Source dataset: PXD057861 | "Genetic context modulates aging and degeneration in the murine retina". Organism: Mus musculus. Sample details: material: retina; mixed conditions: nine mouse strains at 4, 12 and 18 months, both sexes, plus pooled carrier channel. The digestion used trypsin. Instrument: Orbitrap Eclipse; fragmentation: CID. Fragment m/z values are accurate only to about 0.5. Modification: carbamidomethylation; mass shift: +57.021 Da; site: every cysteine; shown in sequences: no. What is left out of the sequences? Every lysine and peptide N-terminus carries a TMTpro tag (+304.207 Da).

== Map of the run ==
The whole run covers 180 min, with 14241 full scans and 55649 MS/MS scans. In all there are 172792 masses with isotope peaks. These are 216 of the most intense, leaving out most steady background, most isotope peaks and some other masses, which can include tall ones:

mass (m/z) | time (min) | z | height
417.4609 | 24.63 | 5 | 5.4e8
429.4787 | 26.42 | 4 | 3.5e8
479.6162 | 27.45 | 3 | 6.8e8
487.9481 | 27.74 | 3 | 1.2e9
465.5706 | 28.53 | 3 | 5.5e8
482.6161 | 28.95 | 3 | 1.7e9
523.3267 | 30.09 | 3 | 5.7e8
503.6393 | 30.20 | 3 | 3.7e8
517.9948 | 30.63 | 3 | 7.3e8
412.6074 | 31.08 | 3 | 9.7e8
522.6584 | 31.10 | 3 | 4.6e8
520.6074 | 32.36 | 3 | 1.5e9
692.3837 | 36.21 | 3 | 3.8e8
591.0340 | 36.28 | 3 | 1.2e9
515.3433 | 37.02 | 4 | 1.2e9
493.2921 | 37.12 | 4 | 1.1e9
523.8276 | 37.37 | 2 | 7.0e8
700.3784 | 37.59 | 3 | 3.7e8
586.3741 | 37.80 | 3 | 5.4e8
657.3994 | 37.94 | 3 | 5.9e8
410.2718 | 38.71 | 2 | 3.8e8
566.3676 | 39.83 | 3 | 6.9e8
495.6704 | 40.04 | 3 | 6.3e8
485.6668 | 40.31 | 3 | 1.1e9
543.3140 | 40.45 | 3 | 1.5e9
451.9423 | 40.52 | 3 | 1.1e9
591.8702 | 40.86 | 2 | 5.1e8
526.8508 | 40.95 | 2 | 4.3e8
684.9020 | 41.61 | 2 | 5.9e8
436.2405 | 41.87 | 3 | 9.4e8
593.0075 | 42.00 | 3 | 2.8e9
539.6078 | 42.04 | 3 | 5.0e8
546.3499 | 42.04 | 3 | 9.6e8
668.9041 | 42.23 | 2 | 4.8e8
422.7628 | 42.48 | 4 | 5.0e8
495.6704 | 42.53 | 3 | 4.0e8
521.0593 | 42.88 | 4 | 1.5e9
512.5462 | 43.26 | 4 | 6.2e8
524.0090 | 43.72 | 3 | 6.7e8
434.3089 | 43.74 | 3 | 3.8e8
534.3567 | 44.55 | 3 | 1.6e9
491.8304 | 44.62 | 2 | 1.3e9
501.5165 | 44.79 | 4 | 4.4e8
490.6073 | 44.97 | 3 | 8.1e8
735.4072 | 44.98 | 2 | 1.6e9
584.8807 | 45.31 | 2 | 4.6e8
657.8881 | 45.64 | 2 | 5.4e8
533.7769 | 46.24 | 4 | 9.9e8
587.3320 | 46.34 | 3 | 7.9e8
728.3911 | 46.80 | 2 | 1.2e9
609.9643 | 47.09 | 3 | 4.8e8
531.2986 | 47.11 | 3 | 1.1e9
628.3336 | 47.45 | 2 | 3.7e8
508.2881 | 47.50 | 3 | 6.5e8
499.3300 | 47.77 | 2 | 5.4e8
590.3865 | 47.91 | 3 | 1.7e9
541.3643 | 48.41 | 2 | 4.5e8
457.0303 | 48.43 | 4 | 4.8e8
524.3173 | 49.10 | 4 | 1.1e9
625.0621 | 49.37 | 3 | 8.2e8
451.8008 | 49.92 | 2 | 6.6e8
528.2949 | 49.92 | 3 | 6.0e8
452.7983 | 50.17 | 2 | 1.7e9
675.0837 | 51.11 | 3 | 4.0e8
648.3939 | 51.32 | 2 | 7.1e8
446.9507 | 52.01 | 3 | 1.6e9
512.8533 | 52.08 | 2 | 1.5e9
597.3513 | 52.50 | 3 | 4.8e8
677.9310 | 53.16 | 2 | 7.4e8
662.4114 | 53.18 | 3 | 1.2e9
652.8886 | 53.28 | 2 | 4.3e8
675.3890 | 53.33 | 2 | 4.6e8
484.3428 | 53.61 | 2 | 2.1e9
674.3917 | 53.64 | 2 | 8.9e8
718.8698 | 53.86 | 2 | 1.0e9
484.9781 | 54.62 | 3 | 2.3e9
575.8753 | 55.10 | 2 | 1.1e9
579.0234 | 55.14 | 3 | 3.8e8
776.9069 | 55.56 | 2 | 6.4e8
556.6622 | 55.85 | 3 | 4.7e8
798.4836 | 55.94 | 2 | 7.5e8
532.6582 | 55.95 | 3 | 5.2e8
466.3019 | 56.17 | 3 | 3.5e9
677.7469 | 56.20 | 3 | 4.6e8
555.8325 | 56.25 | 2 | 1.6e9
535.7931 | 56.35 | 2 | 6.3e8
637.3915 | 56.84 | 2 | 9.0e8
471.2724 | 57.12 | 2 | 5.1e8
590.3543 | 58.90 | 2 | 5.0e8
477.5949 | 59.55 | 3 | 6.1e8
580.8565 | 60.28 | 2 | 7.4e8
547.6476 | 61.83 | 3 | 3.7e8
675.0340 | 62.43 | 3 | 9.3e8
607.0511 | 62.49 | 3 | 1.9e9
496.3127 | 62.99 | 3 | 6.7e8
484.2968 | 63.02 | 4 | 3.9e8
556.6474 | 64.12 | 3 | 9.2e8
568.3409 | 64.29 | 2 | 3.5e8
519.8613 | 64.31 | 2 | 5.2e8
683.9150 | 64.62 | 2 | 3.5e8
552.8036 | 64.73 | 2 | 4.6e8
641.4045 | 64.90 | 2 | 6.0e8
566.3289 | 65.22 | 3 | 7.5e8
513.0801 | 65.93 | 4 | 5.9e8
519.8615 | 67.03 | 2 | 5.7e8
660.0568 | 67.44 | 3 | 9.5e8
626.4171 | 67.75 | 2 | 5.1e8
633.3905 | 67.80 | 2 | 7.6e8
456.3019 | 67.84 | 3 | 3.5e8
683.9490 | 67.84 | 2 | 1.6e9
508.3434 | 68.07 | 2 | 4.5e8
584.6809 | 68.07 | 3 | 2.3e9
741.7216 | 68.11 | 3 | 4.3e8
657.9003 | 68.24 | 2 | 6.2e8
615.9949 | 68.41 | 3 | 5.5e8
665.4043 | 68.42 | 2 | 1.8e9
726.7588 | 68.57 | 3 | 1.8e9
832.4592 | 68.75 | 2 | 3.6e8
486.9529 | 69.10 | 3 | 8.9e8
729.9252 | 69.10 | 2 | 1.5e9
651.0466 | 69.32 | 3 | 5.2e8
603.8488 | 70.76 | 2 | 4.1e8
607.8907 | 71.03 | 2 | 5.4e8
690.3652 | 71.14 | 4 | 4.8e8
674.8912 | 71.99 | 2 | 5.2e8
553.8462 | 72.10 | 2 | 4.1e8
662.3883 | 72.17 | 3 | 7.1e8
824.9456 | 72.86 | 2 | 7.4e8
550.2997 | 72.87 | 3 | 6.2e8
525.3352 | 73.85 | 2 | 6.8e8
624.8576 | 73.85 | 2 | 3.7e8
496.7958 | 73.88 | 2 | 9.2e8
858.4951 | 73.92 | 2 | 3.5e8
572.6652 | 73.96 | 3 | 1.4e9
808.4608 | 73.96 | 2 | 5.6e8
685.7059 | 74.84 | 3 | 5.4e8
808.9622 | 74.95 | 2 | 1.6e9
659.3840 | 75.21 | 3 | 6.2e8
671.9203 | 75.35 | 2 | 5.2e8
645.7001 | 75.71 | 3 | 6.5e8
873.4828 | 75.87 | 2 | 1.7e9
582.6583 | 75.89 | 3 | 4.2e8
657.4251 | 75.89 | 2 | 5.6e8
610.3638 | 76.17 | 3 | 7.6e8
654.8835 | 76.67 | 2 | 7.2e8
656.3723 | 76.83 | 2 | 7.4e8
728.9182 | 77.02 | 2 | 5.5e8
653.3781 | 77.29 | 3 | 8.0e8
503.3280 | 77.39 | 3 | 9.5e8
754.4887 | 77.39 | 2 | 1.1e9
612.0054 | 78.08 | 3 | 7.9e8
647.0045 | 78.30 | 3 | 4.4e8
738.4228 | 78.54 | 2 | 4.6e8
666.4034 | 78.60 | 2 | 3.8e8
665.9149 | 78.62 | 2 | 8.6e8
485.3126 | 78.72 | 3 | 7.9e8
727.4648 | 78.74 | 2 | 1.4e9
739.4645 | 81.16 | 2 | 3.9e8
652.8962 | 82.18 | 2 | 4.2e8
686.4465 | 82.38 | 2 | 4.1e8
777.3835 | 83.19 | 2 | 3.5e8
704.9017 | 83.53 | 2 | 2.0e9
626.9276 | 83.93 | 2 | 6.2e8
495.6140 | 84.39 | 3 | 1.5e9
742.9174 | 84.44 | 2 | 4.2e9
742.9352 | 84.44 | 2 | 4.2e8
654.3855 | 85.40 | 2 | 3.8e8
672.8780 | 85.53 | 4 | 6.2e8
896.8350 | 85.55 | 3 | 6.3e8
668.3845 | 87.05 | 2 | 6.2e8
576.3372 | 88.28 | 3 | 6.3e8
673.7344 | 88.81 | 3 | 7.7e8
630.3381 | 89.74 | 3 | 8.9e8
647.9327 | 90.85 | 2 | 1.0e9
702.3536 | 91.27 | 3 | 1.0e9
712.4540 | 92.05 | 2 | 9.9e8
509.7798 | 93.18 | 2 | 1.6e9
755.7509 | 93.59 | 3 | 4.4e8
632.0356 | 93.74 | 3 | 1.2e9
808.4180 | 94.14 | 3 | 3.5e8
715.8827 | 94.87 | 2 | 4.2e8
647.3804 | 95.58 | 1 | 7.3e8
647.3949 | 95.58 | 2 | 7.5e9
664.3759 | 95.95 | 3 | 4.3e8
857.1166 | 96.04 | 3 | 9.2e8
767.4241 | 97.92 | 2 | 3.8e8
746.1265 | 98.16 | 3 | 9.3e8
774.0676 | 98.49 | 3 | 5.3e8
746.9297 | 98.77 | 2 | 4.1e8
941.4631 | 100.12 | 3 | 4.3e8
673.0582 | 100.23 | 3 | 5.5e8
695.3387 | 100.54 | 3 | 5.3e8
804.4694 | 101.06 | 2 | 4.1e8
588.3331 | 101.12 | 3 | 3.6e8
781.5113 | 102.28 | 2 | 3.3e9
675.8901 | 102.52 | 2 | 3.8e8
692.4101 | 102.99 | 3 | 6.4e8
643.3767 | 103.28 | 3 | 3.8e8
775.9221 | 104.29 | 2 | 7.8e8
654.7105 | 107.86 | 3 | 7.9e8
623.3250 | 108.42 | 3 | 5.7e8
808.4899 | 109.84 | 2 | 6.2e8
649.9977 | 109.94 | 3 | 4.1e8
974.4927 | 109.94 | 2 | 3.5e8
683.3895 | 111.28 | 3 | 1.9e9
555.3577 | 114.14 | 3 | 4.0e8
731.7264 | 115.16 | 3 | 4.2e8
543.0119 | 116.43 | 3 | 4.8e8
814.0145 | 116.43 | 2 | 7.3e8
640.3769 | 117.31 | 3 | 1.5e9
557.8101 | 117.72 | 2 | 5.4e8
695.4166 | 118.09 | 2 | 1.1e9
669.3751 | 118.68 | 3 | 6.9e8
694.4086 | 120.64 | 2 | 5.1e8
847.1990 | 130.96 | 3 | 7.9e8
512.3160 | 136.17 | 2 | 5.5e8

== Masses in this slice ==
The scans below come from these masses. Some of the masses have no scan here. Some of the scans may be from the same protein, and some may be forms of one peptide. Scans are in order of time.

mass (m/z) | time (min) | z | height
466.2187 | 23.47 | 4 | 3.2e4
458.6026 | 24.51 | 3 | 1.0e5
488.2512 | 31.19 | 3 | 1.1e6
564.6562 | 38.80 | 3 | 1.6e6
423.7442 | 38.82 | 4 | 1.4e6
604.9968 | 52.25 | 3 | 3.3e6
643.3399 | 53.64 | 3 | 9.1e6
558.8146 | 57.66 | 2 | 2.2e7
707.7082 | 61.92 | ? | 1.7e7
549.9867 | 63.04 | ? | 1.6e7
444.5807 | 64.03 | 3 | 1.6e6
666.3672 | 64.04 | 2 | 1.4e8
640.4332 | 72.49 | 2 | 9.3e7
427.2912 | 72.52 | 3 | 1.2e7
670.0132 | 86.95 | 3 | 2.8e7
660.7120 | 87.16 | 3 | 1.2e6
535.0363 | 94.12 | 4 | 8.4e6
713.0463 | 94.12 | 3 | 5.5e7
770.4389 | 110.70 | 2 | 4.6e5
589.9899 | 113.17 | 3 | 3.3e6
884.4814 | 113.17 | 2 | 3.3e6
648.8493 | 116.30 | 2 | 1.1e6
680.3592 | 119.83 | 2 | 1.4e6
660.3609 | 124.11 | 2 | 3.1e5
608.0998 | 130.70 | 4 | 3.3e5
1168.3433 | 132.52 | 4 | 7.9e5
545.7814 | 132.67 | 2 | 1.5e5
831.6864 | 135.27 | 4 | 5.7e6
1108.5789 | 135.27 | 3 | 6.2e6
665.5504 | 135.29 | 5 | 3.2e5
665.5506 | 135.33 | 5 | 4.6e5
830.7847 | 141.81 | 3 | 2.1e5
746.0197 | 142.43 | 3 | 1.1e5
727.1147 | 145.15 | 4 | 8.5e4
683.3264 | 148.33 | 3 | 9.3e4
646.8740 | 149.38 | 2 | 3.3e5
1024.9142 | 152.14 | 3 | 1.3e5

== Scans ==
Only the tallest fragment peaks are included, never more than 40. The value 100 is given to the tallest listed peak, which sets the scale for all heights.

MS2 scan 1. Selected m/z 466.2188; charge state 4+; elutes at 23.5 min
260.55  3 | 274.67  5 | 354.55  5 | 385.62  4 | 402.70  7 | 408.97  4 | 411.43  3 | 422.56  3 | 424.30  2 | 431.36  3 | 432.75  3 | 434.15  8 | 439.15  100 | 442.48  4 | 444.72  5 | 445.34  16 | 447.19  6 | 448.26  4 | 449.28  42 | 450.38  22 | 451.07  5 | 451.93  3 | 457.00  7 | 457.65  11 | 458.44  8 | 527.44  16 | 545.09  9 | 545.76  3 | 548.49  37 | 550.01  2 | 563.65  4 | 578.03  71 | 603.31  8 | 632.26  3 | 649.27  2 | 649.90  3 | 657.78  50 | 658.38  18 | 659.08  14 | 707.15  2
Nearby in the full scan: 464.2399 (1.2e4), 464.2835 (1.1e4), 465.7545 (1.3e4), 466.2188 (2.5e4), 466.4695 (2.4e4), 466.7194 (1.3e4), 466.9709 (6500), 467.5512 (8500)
What each peak is:
- y11 3+, 439.15
- y8 2+, 447.19
- b2, 449.28
- y9 2+, 527.44
- b3, 548.49
- y10 2+, 578.03
- y11 2+, 657.78
Likeliest peptide: SGVCTCAHGCVHGR
Assignment confidence: good
Runners-up: none found

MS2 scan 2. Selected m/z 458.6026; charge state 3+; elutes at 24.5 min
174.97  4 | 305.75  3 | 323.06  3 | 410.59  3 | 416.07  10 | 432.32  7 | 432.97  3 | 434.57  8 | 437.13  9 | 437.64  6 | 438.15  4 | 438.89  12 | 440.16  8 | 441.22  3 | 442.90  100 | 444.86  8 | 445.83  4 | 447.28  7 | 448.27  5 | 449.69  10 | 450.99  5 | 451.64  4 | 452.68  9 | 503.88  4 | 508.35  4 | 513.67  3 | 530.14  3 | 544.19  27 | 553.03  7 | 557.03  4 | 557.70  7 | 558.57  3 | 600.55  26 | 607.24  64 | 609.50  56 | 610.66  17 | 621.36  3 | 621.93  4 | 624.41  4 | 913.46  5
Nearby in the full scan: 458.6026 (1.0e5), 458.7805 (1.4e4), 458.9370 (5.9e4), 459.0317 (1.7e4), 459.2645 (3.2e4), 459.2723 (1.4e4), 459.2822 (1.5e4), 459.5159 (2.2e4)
What each peak is:
- y1, 174.97
- b3 2+, 323.06
- y4, 416.07
- p-H2O 3+, 452.68
- b7 2+, 508.35
- y5, 544.19
- b9 2+, 600.55
- y9, 913.46
Likeliest peptide: RPSGQQGALR
Assignment confidence: firm
Runners-up: none found

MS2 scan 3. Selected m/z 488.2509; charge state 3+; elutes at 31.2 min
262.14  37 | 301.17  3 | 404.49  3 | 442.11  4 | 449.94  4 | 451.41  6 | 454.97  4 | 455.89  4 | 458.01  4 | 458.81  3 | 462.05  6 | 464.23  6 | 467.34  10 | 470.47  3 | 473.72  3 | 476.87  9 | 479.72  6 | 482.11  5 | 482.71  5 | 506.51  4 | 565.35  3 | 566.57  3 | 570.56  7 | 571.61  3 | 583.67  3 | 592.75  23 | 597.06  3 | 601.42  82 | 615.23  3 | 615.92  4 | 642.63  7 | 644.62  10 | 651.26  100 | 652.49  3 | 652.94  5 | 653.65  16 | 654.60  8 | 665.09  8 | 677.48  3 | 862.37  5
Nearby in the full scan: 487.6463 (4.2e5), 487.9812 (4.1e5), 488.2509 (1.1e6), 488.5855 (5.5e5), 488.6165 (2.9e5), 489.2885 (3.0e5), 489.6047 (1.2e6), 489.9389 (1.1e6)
What each peak is:
- y2, 262.14
- y5 2+, 301.17
- y4, 464.23
- y8 2+, 473.72
- b8-NH3 2+ or b8-H2O 2+, 592.75
- b8 2+ or y5, 601.42
- b9 2+, 644.62
- b3, 677.48
- b5, 862.37
Likeliest peptide: VLCANHSDSR
Assignment confidence: firm
Runners-up: none found

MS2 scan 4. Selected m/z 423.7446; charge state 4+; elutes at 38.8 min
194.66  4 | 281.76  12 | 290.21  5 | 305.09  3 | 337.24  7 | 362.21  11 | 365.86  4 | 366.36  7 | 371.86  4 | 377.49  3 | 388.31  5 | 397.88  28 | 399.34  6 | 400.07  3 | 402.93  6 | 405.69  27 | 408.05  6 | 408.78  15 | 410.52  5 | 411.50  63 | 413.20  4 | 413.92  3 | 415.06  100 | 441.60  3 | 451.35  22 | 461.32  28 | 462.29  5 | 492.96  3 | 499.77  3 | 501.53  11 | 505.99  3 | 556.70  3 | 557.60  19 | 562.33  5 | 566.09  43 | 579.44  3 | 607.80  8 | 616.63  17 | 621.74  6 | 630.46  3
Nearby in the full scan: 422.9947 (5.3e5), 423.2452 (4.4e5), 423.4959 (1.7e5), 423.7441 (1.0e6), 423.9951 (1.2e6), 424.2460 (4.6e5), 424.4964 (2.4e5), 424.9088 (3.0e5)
What each peak is:
- b1, 362.21
- y8 3+, 411.50
- y1, 451.35
- b2, 461.32
- b2 isotope, 462.29
- y6 2+, 501.53
- b8 2+, 557.60
- y7 2+, 566.09
- y2, 579.44
- y8 2+, 616.63
Likeliest peptide: GVTEAHVDQK
Assignment confidence: firm
Runners-up: none found

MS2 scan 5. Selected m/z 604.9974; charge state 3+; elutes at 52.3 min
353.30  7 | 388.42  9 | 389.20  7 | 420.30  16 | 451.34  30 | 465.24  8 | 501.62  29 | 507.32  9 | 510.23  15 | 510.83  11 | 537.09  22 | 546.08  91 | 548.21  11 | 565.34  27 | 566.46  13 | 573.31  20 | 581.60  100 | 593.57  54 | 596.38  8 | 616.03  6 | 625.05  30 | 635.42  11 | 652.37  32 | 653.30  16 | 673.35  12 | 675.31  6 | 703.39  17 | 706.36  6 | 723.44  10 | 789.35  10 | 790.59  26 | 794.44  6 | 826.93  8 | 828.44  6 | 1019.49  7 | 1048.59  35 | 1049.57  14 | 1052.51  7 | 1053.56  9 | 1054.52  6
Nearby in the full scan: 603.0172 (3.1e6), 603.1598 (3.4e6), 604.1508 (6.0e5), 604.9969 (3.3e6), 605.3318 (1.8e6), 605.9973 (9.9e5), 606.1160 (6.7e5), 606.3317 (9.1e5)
What each peak is:
- y1, 451.34
- b1, 465.24
- b6 2+, 510.23
- b7 2+, 546.08
- y2, 565.34
- y2 isotope, 566.46
- b8 2+, 581.60
- b9-H2O 2+, 616.03
- b9 2+, 625.05
- y3-NH3, 635.42
- y3, 652.37
- y3 isotope, 653.30
- y4-NH3, 706.36
- y4, 723.44
- b4, 789.35
- y5, 794.44
- b6, 1019.49
Likeliest peptide: CPLNTEAASNK
Assignment confidence: firm
Runners-up: none found

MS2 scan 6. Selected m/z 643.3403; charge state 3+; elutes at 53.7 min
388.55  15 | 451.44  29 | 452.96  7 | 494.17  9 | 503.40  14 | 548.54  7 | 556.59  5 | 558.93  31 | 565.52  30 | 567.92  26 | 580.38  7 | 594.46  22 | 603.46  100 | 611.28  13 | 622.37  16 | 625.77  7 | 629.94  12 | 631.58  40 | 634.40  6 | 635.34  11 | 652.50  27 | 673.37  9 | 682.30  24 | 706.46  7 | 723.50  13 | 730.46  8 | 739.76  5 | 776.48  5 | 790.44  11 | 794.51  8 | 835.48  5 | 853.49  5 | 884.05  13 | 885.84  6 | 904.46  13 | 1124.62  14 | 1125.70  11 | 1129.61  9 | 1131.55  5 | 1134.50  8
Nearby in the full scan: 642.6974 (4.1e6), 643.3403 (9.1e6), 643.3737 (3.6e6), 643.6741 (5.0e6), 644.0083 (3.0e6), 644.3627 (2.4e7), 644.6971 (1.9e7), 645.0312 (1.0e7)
Against scan 5, the neutral mass is about 115.03 Da heavier. Recurring here: scan 5's y1, y2, y3, y4 and y5. Moved by the same mass, divided by the ion's charge: that scan's b1 to 580.38 (b2 here), b4 to 904.46 (b5 here), b6 to 1134.50 (b7 here), b6 2+ to 567.92 (b7 2+ here), b7 2+ to 603.46 (b8 2+ here).
What each peak is:
- y1, 451.44
- b6 2+, 503.40
- y2-NH3, 548.54
- b7-H2O 2+, 558.93
- y2, 565.52
- b7 2+, 567.92
- b2, 580.38
- b8-H2O 2+, 594.46
- b8 2+, 603.46
- b9-H2O 2+, 629.94
- y3-H2O, 634.40
- y3, 652.50
- b10-H2O 2+, 673.37
- b10 2+, 682.30
- y4-NH3, 706.46
- y4, 723.50
- b11-H2O 2+, 730.46
- y5-H2O, 776.48
- b4, 790.44
- y5, 794.51
- b5, 904.46
- b7, 1134.50
Likeliest peptide: DCPLNTEAASNK
Assignment confidence: firm
Runners-up: none found

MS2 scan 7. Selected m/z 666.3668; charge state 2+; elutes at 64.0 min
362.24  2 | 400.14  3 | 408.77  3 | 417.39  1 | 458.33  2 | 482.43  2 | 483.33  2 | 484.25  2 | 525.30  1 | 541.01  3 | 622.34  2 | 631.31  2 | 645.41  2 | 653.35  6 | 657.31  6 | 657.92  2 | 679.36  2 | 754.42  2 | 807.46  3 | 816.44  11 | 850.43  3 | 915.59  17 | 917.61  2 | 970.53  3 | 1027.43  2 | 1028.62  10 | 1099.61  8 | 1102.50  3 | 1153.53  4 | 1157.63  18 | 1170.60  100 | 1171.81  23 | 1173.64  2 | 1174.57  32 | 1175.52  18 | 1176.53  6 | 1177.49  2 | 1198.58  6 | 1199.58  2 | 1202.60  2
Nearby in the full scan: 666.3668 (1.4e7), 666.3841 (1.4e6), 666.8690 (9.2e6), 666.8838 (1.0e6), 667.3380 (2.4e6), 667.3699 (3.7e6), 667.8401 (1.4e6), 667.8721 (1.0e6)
What each peak is:
- b1, 362.24
- b2, 525.30
- b3, 653.35
- p-H2O 2+, 657.31
- y5, 679.36
- y6, 807.46
- b4, 816.44
- b5, 915.59
- y7, 970.53
- b6, 1028.62
- b7, 1157.63
Likeliest peptide: GYQYVLER
Assignment confidence: firm
Runners-up: none found

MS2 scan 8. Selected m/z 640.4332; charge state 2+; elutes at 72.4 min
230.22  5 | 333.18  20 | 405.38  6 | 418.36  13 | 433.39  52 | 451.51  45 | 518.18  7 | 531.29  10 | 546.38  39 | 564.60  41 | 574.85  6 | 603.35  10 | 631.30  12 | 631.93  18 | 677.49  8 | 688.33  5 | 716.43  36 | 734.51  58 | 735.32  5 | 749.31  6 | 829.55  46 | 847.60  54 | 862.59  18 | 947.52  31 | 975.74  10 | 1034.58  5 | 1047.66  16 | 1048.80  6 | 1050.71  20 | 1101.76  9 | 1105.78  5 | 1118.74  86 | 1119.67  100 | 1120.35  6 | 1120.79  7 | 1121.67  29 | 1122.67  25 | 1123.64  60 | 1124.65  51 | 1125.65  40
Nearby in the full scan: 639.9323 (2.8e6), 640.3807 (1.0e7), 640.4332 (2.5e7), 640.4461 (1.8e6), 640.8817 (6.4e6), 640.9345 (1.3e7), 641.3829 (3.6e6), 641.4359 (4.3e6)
What each peak is:
- b1, 418.36
- y1-H2O, 433.39
- y1, 451.51
- b3, 546.38
- y2, 564.60
- b4, 603.35
- p-H2O 2+, 631.30
- y3, 677.49
- b5, 716.43
- y4, 734.51
- y4 isotope, 735.32
- b6, 829.55
- y6, 862.59
Likeliest peptide: LGAGLIK
Assignment confidence: good
Runners-up: none found

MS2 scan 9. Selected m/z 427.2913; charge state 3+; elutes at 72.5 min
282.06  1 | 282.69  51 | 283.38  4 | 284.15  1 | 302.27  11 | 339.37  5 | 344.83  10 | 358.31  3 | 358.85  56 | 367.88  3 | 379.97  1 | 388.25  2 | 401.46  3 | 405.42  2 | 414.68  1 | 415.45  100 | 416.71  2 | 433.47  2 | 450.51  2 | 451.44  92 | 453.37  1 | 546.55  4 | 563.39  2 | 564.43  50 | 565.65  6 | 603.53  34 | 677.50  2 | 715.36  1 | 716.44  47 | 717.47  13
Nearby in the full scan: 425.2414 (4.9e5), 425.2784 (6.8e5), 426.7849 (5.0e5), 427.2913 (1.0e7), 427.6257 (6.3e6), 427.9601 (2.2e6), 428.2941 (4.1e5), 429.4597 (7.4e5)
The same neutral mass as scan 8, in a different charge state and at about the same time. Shared peaks include that scan's b4, b5, y1 and y2.
What each peak is:
- y2 2+, 282.69
- b4 2+, 302.27
- y3 2+, 339.37
- b5 2+, 358.85
- y4 2+, 367.88
- b6 2+, 415.45
- y1, 451.44
- y2, 564.43
- b4, 603.53
- b5, 716.44
- b5 isotope, 717.47
Likeliest peptide: LGAGLIK
Assignment confidence: tentative
Runners-up: ALGGLLK (speculative)
More than one sequence is compatible with the scan.

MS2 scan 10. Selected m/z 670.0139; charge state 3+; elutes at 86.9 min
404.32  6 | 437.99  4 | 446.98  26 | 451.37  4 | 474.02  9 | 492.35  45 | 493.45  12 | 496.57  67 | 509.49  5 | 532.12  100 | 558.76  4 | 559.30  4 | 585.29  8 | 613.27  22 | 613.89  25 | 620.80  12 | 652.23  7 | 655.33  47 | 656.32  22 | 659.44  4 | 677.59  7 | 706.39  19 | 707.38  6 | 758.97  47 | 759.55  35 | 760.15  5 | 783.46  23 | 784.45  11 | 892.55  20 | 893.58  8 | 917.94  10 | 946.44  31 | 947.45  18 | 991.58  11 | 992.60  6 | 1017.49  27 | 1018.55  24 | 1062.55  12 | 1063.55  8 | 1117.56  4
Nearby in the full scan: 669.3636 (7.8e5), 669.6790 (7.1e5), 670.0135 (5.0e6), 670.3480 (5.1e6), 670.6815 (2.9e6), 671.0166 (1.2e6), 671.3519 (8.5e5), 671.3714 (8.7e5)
What each peak is:
- b1, 404.32
- b6 2+, 446.98
- y7 2+, 474.02
- y4, 492.35
- y4 isotope, 493.45
- b7 2+, 496.57
- y8 2+, 509.49
- b8 2+, 532.12
- y9 2+, 558.76
- b9 2+, 613.27
- y5, 655.33
- y5 isotope, 656.32
- b10 2+, 677.59
- b5, 706.39
- b5 isotope, 707.38
- b11 2+, 758.97
- y13 2+, 759.55
- y6, 783.46
- y6 isotope, 784.45
- b6, 892.55
- b6 isotope, 893.58
- b14 2+, 917.94
- y7, 946.44
- y7 isotope, 947.45
- b7, 991.58
- b7 isotope, 992.60
- y8, 1017.49
- b8, 1062.55
- b8 isotope, 1063.55
Likeliest peptide: VSSGAWVAYQYPGYR
Assignment confidence: firm
Runners-up: none found

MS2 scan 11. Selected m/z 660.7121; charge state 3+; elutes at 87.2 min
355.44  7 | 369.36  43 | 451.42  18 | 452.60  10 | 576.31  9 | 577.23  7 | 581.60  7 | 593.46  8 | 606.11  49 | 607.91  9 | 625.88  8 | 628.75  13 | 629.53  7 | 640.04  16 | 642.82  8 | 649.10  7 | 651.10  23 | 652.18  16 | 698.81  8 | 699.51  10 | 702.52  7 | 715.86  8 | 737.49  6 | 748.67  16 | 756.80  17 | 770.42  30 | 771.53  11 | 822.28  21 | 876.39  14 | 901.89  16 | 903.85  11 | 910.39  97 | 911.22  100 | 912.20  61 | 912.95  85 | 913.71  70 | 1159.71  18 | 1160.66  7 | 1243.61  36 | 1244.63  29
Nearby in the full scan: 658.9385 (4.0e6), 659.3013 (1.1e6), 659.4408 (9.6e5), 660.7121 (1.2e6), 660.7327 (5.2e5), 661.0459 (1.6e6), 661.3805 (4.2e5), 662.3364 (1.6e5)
What each peak is:
- b1 2+, 369.36
- b6 2+, 606.11
- b8 2+, 698.81
- b1, 737.49
- b9 2+, 748.67
- y6, 770.42
- y6 isotope, 771.53
- b10 2+, 822.28
- b11 2+, 903.85
- y11, 1243.61
- y11 isotope, 1244.63
Likeliest peptide: KPGGFDVSVFYR
Assignment confidence: firm
Runners-up: none found

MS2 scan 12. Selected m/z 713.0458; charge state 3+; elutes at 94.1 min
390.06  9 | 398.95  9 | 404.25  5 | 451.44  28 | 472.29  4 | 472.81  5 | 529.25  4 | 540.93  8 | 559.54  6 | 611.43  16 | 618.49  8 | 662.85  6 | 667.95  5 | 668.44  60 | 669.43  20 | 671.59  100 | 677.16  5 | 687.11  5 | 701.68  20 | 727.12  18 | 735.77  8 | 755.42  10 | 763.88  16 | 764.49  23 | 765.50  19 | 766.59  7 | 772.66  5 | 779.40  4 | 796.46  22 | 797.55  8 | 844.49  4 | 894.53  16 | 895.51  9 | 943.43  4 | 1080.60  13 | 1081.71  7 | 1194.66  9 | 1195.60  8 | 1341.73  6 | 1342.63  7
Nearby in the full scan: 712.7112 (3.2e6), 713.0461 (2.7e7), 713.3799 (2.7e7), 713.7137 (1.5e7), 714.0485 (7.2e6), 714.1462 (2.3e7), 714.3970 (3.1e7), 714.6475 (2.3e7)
What each peak is:
- y4 2+, 398.95
- b1, 404.25
- y1, 451.44
- y5 2+, 472.29
- y6 2+, 529.25
- b7 2+, 540.93
- y2, 611.43
- b3, 618.49
- y3, 668.44
- y3 isotope, 669.43
- b9 2+, 671.59
- y9 2+, 687.11
- b10 2+, 735.77
- b11 2+, 763.88
- y4-NH3, 779.40
- y4, 796.46
- y4 isotope, 797.55
- b5, 894.53
- b5 isotope, 895.51
- y5, 943.43
- b7, 1080.60
- b7 isotope, 1081.71
- b8, 1194.66
- b8 isotope, 1195.60
- b9, 1341.73
Likeliest peptide: VTLFEGENFQGCK
Assignment confidence: firm
Runners-up: none found

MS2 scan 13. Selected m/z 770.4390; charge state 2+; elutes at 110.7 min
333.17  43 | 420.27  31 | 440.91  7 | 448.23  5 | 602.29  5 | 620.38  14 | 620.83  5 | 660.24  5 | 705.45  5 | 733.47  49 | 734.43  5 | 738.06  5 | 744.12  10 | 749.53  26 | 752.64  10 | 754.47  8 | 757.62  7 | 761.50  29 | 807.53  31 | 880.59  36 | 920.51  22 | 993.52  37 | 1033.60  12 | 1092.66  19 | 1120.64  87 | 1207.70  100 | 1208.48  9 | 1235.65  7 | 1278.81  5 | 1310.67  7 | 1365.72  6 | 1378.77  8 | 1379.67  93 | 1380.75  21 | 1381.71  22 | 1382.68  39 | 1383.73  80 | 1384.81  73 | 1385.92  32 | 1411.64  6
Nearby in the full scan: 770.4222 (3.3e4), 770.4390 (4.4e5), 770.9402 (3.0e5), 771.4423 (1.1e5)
What each peak is:
- y3, 333.17
- b1, 420.27
- y4, 448.23
- b3-H2O, 602.29
- b3, 620.38
- y6, 660.24
- a4, 705.45
- b4, 733.47
- b4 isotope, 734.43
- p-H2O 2+, 761.50
- y7, 807.53
- b5, 880.59
- y8, 920.51
- b6, 993.52
- y9, 1033.60
- b7, 1092.66
- y10, 1120.64
- b8, 1207.70
- b9, 1278.81
- b10, 1365.72
Likeliest peptide: DSLIFLVDASR
Assignment confidence: firm
Runners-up: none found

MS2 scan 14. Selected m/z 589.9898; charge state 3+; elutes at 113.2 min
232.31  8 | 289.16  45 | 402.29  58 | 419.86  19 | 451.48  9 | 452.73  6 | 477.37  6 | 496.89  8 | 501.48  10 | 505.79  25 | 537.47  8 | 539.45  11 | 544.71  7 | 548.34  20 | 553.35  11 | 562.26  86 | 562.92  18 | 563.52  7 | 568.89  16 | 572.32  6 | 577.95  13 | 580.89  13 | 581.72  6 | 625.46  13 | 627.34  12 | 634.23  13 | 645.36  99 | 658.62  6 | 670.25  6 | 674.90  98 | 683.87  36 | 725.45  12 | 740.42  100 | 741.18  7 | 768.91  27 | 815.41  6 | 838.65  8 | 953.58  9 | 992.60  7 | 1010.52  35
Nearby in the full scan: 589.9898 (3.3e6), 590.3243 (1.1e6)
What each peak is:
- y2, 232.31
- y3, 289.16
- y4, 402.29
- b5 2+, 419.86
- b6 2+, 477.37
- b7-H2O 2+, 496.89
- y5, 501.48
- b7 2+, 505.79
- b8-H2O 2+, 553.35
- b8 2+, 562.26
- b10-H2O 2+, 625.46
- b10 2+, 634.23
- y7, 645.36
- b11-H2O 2+, 674.90
- b11 2+, 683.87
- b4, 725.45
- b12 2+, 740.42
- b13 2+, 768.91
- y9, 815.41
- b5, 838.65
- b6, 953.58
- b7-H2O, 992.60
- b7, 1010.52
Likeliest peptide: AFSDLDGIGSVLGGR
Assignment confidence: firm
Runners-up: none found

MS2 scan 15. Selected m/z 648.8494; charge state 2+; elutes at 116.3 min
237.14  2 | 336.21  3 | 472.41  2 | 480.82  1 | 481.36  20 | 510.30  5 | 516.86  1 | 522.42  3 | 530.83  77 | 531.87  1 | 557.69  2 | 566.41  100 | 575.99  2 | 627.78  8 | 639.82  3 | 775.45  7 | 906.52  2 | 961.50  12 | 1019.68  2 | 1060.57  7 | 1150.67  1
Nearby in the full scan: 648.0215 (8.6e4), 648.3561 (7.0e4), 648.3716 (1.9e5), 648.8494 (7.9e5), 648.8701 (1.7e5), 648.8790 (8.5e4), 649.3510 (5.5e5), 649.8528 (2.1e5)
What each peak is:
- y2, 237.14
- y3, 336.21
- b6 2+, 481.36
- y4, 522.42
- p-H2O 2+, 639.82
- b5, 775.45
- b6, 961.50
- b7, 1060.57
Likeliest peptide: VENGAWVAF
Assignment confidence: good
Runners-up: none found

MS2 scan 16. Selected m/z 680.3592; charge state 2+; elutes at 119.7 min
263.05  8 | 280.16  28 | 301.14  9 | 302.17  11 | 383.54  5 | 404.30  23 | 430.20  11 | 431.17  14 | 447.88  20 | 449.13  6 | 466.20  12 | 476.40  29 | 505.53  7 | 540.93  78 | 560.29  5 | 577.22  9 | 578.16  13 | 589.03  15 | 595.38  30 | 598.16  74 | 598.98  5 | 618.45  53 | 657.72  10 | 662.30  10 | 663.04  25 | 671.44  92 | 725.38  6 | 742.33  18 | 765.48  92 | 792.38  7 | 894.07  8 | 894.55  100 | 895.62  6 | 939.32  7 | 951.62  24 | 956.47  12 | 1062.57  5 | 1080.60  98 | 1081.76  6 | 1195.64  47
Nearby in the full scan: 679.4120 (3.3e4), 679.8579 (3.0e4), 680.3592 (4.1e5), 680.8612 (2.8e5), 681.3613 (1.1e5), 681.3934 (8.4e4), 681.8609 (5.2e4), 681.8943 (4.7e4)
Compared with scan 12, the neutral mass is about 777.41 Da lighter. Recurring here: that scan's b1, b3, b5 and b7.
What each peak is:
- y2-NH3, 263.05
- y2, 280.16
- b1, 404.30
- y4-NH3, 449.13
- y4, 466.20
- b2, 505.53
- y5-H2O, 577.22
- y5-NH3, 578.16
- y5, 595.38
- b3, 618.45
- p-H2O 2+, 671.44
- y6-NH3, 725.38
- y6, 742.33
- b4, 765.48
- b5, 894.55
- b5 isotope, 895.62
- y8-NH3, 939.32
- b6, 951.62
- y8, 956.47
- b7-H2O, 1062.57
- b7, 1080.60
- b7 isotope, 1081.76
Likeliest peptide: VTLFEGENF
Assignment confidence: firm
Runners-up: none found

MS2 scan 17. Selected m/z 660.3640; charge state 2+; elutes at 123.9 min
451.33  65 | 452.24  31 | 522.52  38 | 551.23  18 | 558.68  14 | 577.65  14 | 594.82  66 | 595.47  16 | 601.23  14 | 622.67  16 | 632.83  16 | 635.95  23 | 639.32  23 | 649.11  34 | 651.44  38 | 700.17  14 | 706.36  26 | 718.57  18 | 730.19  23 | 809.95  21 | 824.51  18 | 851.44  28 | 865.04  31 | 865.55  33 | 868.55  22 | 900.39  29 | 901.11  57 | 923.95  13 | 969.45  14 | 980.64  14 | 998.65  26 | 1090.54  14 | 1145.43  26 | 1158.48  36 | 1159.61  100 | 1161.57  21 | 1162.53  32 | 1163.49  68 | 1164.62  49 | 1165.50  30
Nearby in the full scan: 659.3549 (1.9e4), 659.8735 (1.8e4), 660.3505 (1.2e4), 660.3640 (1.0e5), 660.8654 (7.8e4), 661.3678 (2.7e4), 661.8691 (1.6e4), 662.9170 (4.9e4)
What each peak is:
- y3-H2O, 451.33
- b2, 551.23
- p-H2O 2+, 651.44
- b4, 851.44
- y6, 868.55
- b5-H2O, 980.64
- b5, 998.65
- b6, 1145.43
Likeliest peptide: FVWNFFR
Assignment confidence: good
Runners-up: none found

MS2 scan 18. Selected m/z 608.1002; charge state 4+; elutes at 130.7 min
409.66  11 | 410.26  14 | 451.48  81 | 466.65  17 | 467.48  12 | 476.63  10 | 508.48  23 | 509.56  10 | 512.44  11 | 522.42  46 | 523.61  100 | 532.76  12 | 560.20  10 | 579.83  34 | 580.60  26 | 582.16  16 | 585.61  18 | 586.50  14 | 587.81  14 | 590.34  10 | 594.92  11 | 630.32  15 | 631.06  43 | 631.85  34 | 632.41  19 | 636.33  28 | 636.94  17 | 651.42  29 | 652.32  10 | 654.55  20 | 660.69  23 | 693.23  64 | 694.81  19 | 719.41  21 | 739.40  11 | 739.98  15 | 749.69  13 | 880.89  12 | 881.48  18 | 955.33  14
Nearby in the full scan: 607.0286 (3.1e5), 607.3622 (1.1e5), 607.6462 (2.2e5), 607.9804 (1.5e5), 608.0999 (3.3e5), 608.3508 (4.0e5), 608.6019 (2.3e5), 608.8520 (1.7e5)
What each peak is:
- y1, 451.48
- y7 2+, 512.44
- y2, 522.42
- b7 2+, 523.61
- b8 2+, 579.83
- b3, 590.34
- b9 2+, 630.32
- y9 2+, 636.33
- y3, 651.42
- y3 isotope, 652.32
- y10 2+, 693.23
- b4, 719.41
- b11 2+, 739.40
- y11 2+, 749.69
Likeliest peptide: SPTEVNLLTFASTLEAK
Assignment confidence: firm
Runners-up: none found

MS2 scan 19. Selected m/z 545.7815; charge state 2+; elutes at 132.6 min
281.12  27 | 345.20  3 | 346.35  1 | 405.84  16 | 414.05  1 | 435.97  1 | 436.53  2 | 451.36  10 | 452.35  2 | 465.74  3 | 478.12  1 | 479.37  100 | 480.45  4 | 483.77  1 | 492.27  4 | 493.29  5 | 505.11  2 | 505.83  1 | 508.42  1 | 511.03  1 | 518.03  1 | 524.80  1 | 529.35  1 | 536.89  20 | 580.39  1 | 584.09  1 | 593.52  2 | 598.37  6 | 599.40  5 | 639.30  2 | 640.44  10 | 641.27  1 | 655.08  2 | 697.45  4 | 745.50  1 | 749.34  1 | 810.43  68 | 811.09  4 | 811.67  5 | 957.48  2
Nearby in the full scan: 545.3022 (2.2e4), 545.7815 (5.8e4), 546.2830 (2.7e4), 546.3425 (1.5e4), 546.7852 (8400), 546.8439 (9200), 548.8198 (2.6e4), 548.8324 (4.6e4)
What each peak is:
- y2, 281.12
- y4, 451.36
- y4 isotope, 452.35
- b2, 493.29
- p-H2O 2+, 536.89
- y5, 598.37
- b3, 640.44
- b3 isotope, 641.27
- b4, 697.45
- b5, 810.43
Likeliest peptide: MGFGLFD
Assignment confidence: firm
Runners-up: none found

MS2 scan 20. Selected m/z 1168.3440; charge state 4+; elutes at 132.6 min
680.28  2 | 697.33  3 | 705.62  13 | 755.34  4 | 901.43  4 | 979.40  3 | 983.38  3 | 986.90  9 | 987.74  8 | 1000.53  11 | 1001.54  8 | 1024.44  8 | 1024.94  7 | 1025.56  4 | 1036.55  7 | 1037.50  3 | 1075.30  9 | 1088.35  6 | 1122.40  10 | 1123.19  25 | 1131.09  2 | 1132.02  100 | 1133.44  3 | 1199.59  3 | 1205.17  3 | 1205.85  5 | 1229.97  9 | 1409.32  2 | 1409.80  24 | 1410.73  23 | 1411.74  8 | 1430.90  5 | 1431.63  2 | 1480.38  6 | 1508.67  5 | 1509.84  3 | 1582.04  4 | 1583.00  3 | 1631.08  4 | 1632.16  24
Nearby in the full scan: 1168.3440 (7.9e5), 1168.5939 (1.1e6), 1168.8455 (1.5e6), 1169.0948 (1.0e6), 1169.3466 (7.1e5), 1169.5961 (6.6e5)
What each peak is:
- y3, 680.28
- y10 2+, 705.62
- y6, 979.40
- b6, 1000.53
- b6 isotope, 1001.54
- b15 2+, 1024.44
- y7, 1036.55
- y7 isotope, 1037.50
- b16 2+, 1075.30
- b17 2+, 1132.02
- y8, 1199.59
- y20 2+, 1205.17
- b19 2+, 1229.97
- y10, 1409.80
- y10 isotope, 1410.73
- b26 2+, 1582.04
Likeliest peptide: CGDPEHPECFSSLNITIPVSLSNVGFVPLYGGNQTQK
Assignment confidence: good
Runners-up: none found

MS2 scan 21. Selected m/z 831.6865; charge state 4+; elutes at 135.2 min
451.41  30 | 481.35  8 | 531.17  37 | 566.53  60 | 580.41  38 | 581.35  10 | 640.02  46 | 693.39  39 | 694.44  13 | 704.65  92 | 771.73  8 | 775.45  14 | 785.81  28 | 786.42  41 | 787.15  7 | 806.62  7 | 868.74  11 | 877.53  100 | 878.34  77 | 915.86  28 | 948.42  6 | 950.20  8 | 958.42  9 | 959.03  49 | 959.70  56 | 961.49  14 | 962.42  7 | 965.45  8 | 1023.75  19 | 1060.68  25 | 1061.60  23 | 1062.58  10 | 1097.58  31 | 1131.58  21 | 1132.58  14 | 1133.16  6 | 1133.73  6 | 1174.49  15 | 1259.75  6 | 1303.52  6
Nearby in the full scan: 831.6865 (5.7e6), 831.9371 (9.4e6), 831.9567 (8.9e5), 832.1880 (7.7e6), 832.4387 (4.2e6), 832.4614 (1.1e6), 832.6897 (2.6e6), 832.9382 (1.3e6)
Against scan 15, the neutral mass is about 2027.03 Da heavier. Recurring here: that scan's b5, b6, b6 2+ and b7.
What each peak is:
- y1, 451.41
- b6 2+, 481.35
- b8 2+, 566.53
- y2, 580.41
- y2 isotope, 581.35
- b9 2+, 640.02
- y3, 693.39
- y3 isotope, 694.44
- b4 or b10 2+, 704.65
- y10 2+, 771.73
- b5, 775.45
- b11 2+, 785.81
- y4, 806.62
- y12-H2O 2+, 868.74
- y12 2+, 877.53
- y13-H2O 2+, 950.20
- y13 2+, 959.03
- b6, 961.49
- b6 isotope, 962.42
- b14 2+, 965.45
- y14 2+, 1023.75
- b7, 1060.68
- b8, 1131.58
- b19 2+, 1259.75
Likeliest peptide: VENGAWVAFEYPDFQGQQFILEK
Assignment confidence: firm
Runners-up: none found

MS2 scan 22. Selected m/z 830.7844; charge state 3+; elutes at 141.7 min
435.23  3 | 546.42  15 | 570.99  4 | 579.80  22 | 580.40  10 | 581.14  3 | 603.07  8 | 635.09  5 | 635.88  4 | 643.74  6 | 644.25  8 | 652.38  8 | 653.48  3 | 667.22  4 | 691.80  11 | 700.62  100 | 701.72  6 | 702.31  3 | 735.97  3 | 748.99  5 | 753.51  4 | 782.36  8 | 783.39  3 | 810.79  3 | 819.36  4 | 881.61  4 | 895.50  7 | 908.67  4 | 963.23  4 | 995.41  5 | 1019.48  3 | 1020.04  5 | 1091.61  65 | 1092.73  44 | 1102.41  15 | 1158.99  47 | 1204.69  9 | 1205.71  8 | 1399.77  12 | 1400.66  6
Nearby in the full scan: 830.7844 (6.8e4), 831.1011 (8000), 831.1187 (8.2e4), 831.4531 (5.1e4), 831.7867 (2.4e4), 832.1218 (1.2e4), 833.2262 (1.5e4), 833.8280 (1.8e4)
What each peak is:
- y3, 435.23
- y9 2+, 546.42
- b7 2+, 579.80
- y10 2+, 603.07
- b8 2+, 644.25
- b3, 652.38
- b3 isotope, 653.48
- b9-H2O 2+ or b9-NH3 2+, 691.80
- b9 2+, 700.62
- b4, 753.51
- y6, 782.36
- y6 isotope, 783.39
- b5, 881.61
- y7, 895.50
- b14 2+, 963.23
- y9, 1091.61
- y9 isotope, 1092.73
- b16 2+, 1102.41
- b17 2+, 1158.99
- y10, 1204.69
- y10 isotope, 1205.71
- b9, 1399.77
- b9 isotope, 1400.66
Likeliest peptide: SFLTQNYQLPVLDTMFIR
Assignment confidence: firm
Runners-up: none found

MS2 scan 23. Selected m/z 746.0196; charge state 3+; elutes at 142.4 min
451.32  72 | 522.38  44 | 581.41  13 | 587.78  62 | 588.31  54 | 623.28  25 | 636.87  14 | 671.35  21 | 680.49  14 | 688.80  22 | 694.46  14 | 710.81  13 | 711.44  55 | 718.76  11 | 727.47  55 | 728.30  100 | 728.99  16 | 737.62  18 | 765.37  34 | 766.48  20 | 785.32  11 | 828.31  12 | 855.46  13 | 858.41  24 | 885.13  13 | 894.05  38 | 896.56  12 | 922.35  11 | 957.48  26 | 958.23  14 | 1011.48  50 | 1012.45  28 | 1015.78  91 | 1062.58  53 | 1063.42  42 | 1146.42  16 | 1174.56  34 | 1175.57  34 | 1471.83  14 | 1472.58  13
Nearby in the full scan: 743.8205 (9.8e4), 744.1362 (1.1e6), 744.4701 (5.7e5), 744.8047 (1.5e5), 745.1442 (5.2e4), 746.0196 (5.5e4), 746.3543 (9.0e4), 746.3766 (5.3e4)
What each peak is:
- b2 or y5, 581.41
- b3, 694.46
- b10-H2O 2+, 727.47
- y7, 765.37
- y7 isotope, 766.48
- b11 2+, 785.32
- b12 2+, 828.31
- b13-H2O 2+, 885.13
- b13 2+, 894.05
- b5, 896.56
- b14 2+, 922.35
- b6, 1011.48
- b6 isotope, 1012.45
- b15 2+, 1015.78
- y10, 1062.58
- y10 isotope, 1063.42
- b7, 1174.56
- b10, 1471.83
Likeliest peptide: FELSDDYPSLPSMGWTS
Assignment confidence: good
Runners-up: none found

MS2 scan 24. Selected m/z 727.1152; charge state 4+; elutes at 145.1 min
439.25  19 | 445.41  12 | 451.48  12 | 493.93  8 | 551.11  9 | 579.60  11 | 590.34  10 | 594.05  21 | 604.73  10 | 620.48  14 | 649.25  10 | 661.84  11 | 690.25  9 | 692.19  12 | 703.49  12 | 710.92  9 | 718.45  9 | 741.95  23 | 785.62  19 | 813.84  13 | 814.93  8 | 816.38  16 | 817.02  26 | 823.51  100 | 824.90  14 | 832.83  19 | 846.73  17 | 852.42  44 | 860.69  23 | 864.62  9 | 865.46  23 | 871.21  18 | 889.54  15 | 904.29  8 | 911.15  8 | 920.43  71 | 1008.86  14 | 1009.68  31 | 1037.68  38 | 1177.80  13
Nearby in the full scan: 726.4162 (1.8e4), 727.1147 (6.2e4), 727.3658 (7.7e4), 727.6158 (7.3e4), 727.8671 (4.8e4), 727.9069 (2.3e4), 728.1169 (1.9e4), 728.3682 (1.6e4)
What each peak is:
- y4, 439.25
- b3, 590.34
- b4, 703.49
- y14 2+, 824.90
- y15 2+, 860.69
- b6, 889.54
- y16 2+, 904.29
- y19 2+, 1037.68
- b19 2+, 1177.80
Likeliest peptide: GVEIEGPLSAQTNWDIAHMISGFE
Assignment confidence: good
Runners-up: none found

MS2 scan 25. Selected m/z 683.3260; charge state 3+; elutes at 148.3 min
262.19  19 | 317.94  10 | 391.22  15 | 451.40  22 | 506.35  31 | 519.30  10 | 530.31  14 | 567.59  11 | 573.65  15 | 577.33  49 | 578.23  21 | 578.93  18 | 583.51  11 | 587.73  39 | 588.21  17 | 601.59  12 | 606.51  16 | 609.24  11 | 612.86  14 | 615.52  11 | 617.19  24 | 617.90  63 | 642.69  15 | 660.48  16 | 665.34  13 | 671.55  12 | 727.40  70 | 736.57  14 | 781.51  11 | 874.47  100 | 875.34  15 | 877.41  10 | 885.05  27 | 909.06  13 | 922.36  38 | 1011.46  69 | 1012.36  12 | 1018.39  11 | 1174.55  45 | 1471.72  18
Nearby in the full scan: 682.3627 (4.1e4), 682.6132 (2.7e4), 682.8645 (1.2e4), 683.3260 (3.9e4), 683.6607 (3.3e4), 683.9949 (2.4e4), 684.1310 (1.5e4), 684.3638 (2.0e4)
Relative to scan 23, the neutral mass is about 188.08 Da lighter. The peaks in common include that scan's b6, b7, b10 and b14 2+. Moved by the same mass: scan 23's y7 to 577.33 (y5 here), y10 to 874.47 (y8 here).
What each peak is:
- y2, 262.19
- b4 2+, 391.22
- b6 2+, 506.35
- y5, 577.33
- y5 isotope, 578.23
- b7-H2O 2+, 578.93
- b7 2+, 587.73
- b10-H2O 2+, 727.40
- b10 2+, 736.57
- b4, 781.51
- y8, 874.47
- y8 isotope, 875.34
- b13-H2O 2+, 885.05
- b14 2+, 922.36
- b6, 1011.46
- b6 isotope, 1012.36
- b7, 1174.55
- b10, 1471.72
Likeliest peptide: FELSDDYPSLPSMGW
Assignment confidence: good
Runners-up: none found

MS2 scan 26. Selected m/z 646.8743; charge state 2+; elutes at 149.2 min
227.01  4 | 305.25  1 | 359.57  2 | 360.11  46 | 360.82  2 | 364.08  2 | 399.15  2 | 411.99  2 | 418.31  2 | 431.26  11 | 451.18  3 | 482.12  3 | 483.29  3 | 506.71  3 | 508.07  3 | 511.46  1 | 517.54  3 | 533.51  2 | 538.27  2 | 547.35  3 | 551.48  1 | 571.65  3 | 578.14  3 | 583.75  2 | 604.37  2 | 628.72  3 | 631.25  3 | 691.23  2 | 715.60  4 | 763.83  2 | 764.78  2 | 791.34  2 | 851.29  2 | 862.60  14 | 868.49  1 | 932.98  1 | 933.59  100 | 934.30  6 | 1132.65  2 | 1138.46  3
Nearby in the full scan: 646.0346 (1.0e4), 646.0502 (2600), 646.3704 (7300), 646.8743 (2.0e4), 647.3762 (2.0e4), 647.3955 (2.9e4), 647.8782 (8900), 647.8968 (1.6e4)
What each peak is:
- y3, 360.11
- y4, 431.26
- y5, 578.14
- b4, 715.60
- b5, 862.60
- b6, 933.59
Likeliest peptide: ILALFAPED
Assignment confidence: firm
Runners-up: none found

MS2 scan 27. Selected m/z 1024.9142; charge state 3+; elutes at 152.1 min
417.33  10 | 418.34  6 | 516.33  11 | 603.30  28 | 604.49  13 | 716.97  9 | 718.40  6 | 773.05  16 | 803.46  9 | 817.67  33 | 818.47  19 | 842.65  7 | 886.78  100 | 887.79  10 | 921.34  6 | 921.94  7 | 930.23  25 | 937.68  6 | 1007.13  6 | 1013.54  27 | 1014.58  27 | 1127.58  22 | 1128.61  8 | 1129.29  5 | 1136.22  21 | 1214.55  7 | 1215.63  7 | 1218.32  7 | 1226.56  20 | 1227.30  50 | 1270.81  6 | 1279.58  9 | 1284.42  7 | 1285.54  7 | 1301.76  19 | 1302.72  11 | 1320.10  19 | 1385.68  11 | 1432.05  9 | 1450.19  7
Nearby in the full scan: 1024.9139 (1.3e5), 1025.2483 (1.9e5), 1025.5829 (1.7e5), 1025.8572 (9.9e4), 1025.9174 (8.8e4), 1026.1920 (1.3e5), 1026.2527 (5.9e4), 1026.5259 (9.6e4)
What each peak is:
- y3, 417.33
- y4, 516.33
- y5, 603.30
- b4, 718.40
- b11 2+, 773.05
- y7, 803.46
- b5, 817.67
- b5 isotope, 818.47
- b13 2+, 886.78
- b14-H2O 2+, 921.34
- b14 2+, 930.23
- y18-H2O 2+, 1007.13
- y9, 1013.54
- y10, 1127.58
- y11, 1214.55
- b21 2+, 1279.58
- y12, 1301.76
- y12 isotope, 1302.72
- b23 2+, 1385.68
- b10, 1432.05
- b24 2+, 1450.19
Likeliest peptide: IVSNVPQLEFLNLSSNPLSLSVLER
Assignment confidence: firm
Runners-up: none found

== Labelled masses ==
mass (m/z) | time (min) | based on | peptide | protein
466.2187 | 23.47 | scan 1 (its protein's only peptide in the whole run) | SGVCTCAHGCVHGR | Rnft1 (rests on one peptide)
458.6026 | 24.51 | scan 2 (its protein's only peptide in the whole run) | RPSGQQGALR | Pianp (rests on one peptide)
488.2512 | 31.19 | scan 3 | VLCANHSDSR | Cryba2
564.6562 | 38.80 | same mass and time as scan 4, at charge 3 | GVTEAHVDQK | Gatd3
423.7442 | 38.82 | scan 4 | GVTEAHVDQK | Gatd3
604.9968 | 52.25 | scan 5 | CPLNTEAASNK | Ap1b1
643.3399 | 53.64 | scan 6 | DCPLNTEAASNK | Ap1b1
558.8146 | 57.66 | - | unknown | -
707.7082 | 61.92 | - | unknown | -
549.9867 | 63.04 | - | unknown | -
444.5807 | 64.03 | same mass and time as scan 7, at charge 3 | GYQYVLER | Cryba2
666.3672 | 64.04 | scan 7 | GYQYVLER | Cryba2
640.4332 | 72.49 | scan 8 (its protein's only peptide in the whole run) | LGAGLIK | Lmf1 (rests on one peptide)
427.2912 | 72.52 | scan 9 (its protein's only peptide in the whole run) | LGAGLIK (uncertain) | Lmf1, if the peptide is right (rests on one peptide)
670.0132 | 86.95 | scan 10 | VSSGAWVAYQYPGYR | Cryba2
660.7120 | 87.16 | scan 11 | KPGGFDVSVFYR | Xrcc6
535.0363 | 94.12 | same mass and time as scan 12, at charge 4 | VTLFEGENFQGCK | Cryba2
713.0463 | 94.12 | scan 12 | VTLFEGENFQGCK | Cryba2
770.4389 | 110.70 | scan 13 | DSLIFLVDASR | Xrcc6
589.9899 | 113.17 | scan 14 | AFSDLDGIGSVLGGR | Prom1
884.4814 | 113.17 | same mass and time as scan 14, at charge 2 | AFSDLDGIGSVLGGR | Prom1
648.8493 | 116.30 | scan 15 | VENGAWVAF | Cryba2
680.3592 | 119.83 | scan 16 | VTLFEGENF | Cryba2
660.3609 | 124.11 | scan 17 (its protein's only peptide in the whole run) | FVWNFFR | Xpr1 (rests on one peptide)
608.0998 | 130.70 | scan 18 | SPTEVNLLTFASTLEAK | Prom1
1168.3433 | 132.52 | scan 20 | CGDPEHPECFSSLNITIPVSLSNVGFVPLYGGNQTQK | Fam169a
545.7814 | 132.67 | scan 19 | MGFGLFD | Rplp0 (or a close relative)
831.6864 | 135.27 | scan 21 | VENGAWVAFEYPDFQGQQFILEK | Cryba2
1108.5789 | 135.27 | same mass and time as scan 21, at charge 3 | VENGAWVAFEYPDFQGQQFILEK | Cryba2
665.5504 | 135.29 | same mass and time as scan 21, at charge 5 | VENGAWVAFEYPDFQGQQFILEK | Cryba2
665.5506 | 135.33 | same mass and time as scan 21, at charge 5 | VENGAWVAFEYPDFQGQQFILEK | Cryba2
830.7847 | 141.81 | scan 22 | SFLTQNYQLPVLDTMFIR | Fam169a
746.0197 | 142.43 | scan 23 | FELSDDYPSLPSMGWTS | Cryba2
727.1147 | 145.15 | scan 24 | GVEIEGPLSAQTNWDIAHMISGFE | Psmb4
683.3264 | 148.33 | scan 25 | FELSDDYPSLPSMGW | Cryba2
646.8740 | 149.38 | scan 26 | ILALFAPED | Fam169a
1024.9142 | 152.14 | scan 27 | IVSNVPQLEFLNLSSNPLSLSVLER | Tbcel

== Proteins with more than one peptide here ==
- Scans 3, 7, 10, 12, 15, 16, 21, 23 and 25: 9 peptides of Beta-crystallin A2 (Cryba2, Q9JJV1). These scans cover residues 50-72, 98-137 and 145-167 of its 197 residues.
- Scans 5 and 6: 2 peptides of AP-1 complex subunit beta-1 (Ap1b1, O35643). These scans cover residues 862-873 of its 943 residues.
- Scans 11 and 13: 2 peptides of X-ray repair cross-complementing protein 6 (Xrcc6, P23475). These scans cover residues 34-44 and 205-216 of its 608 residues.
- Scans 14 and 18: 2 peptides of Prominin-1 (Prom1, O54990). These scans cover residues 227-241 and 643-659 of its 867 residues.
- Scans 20, 22 and 26: 3 peptides of Soluble lamin-associated protein of 75 kDa (Fam169a, Q5XG69). These scans cover residues 29-74 and 169-186 of its 665 residues.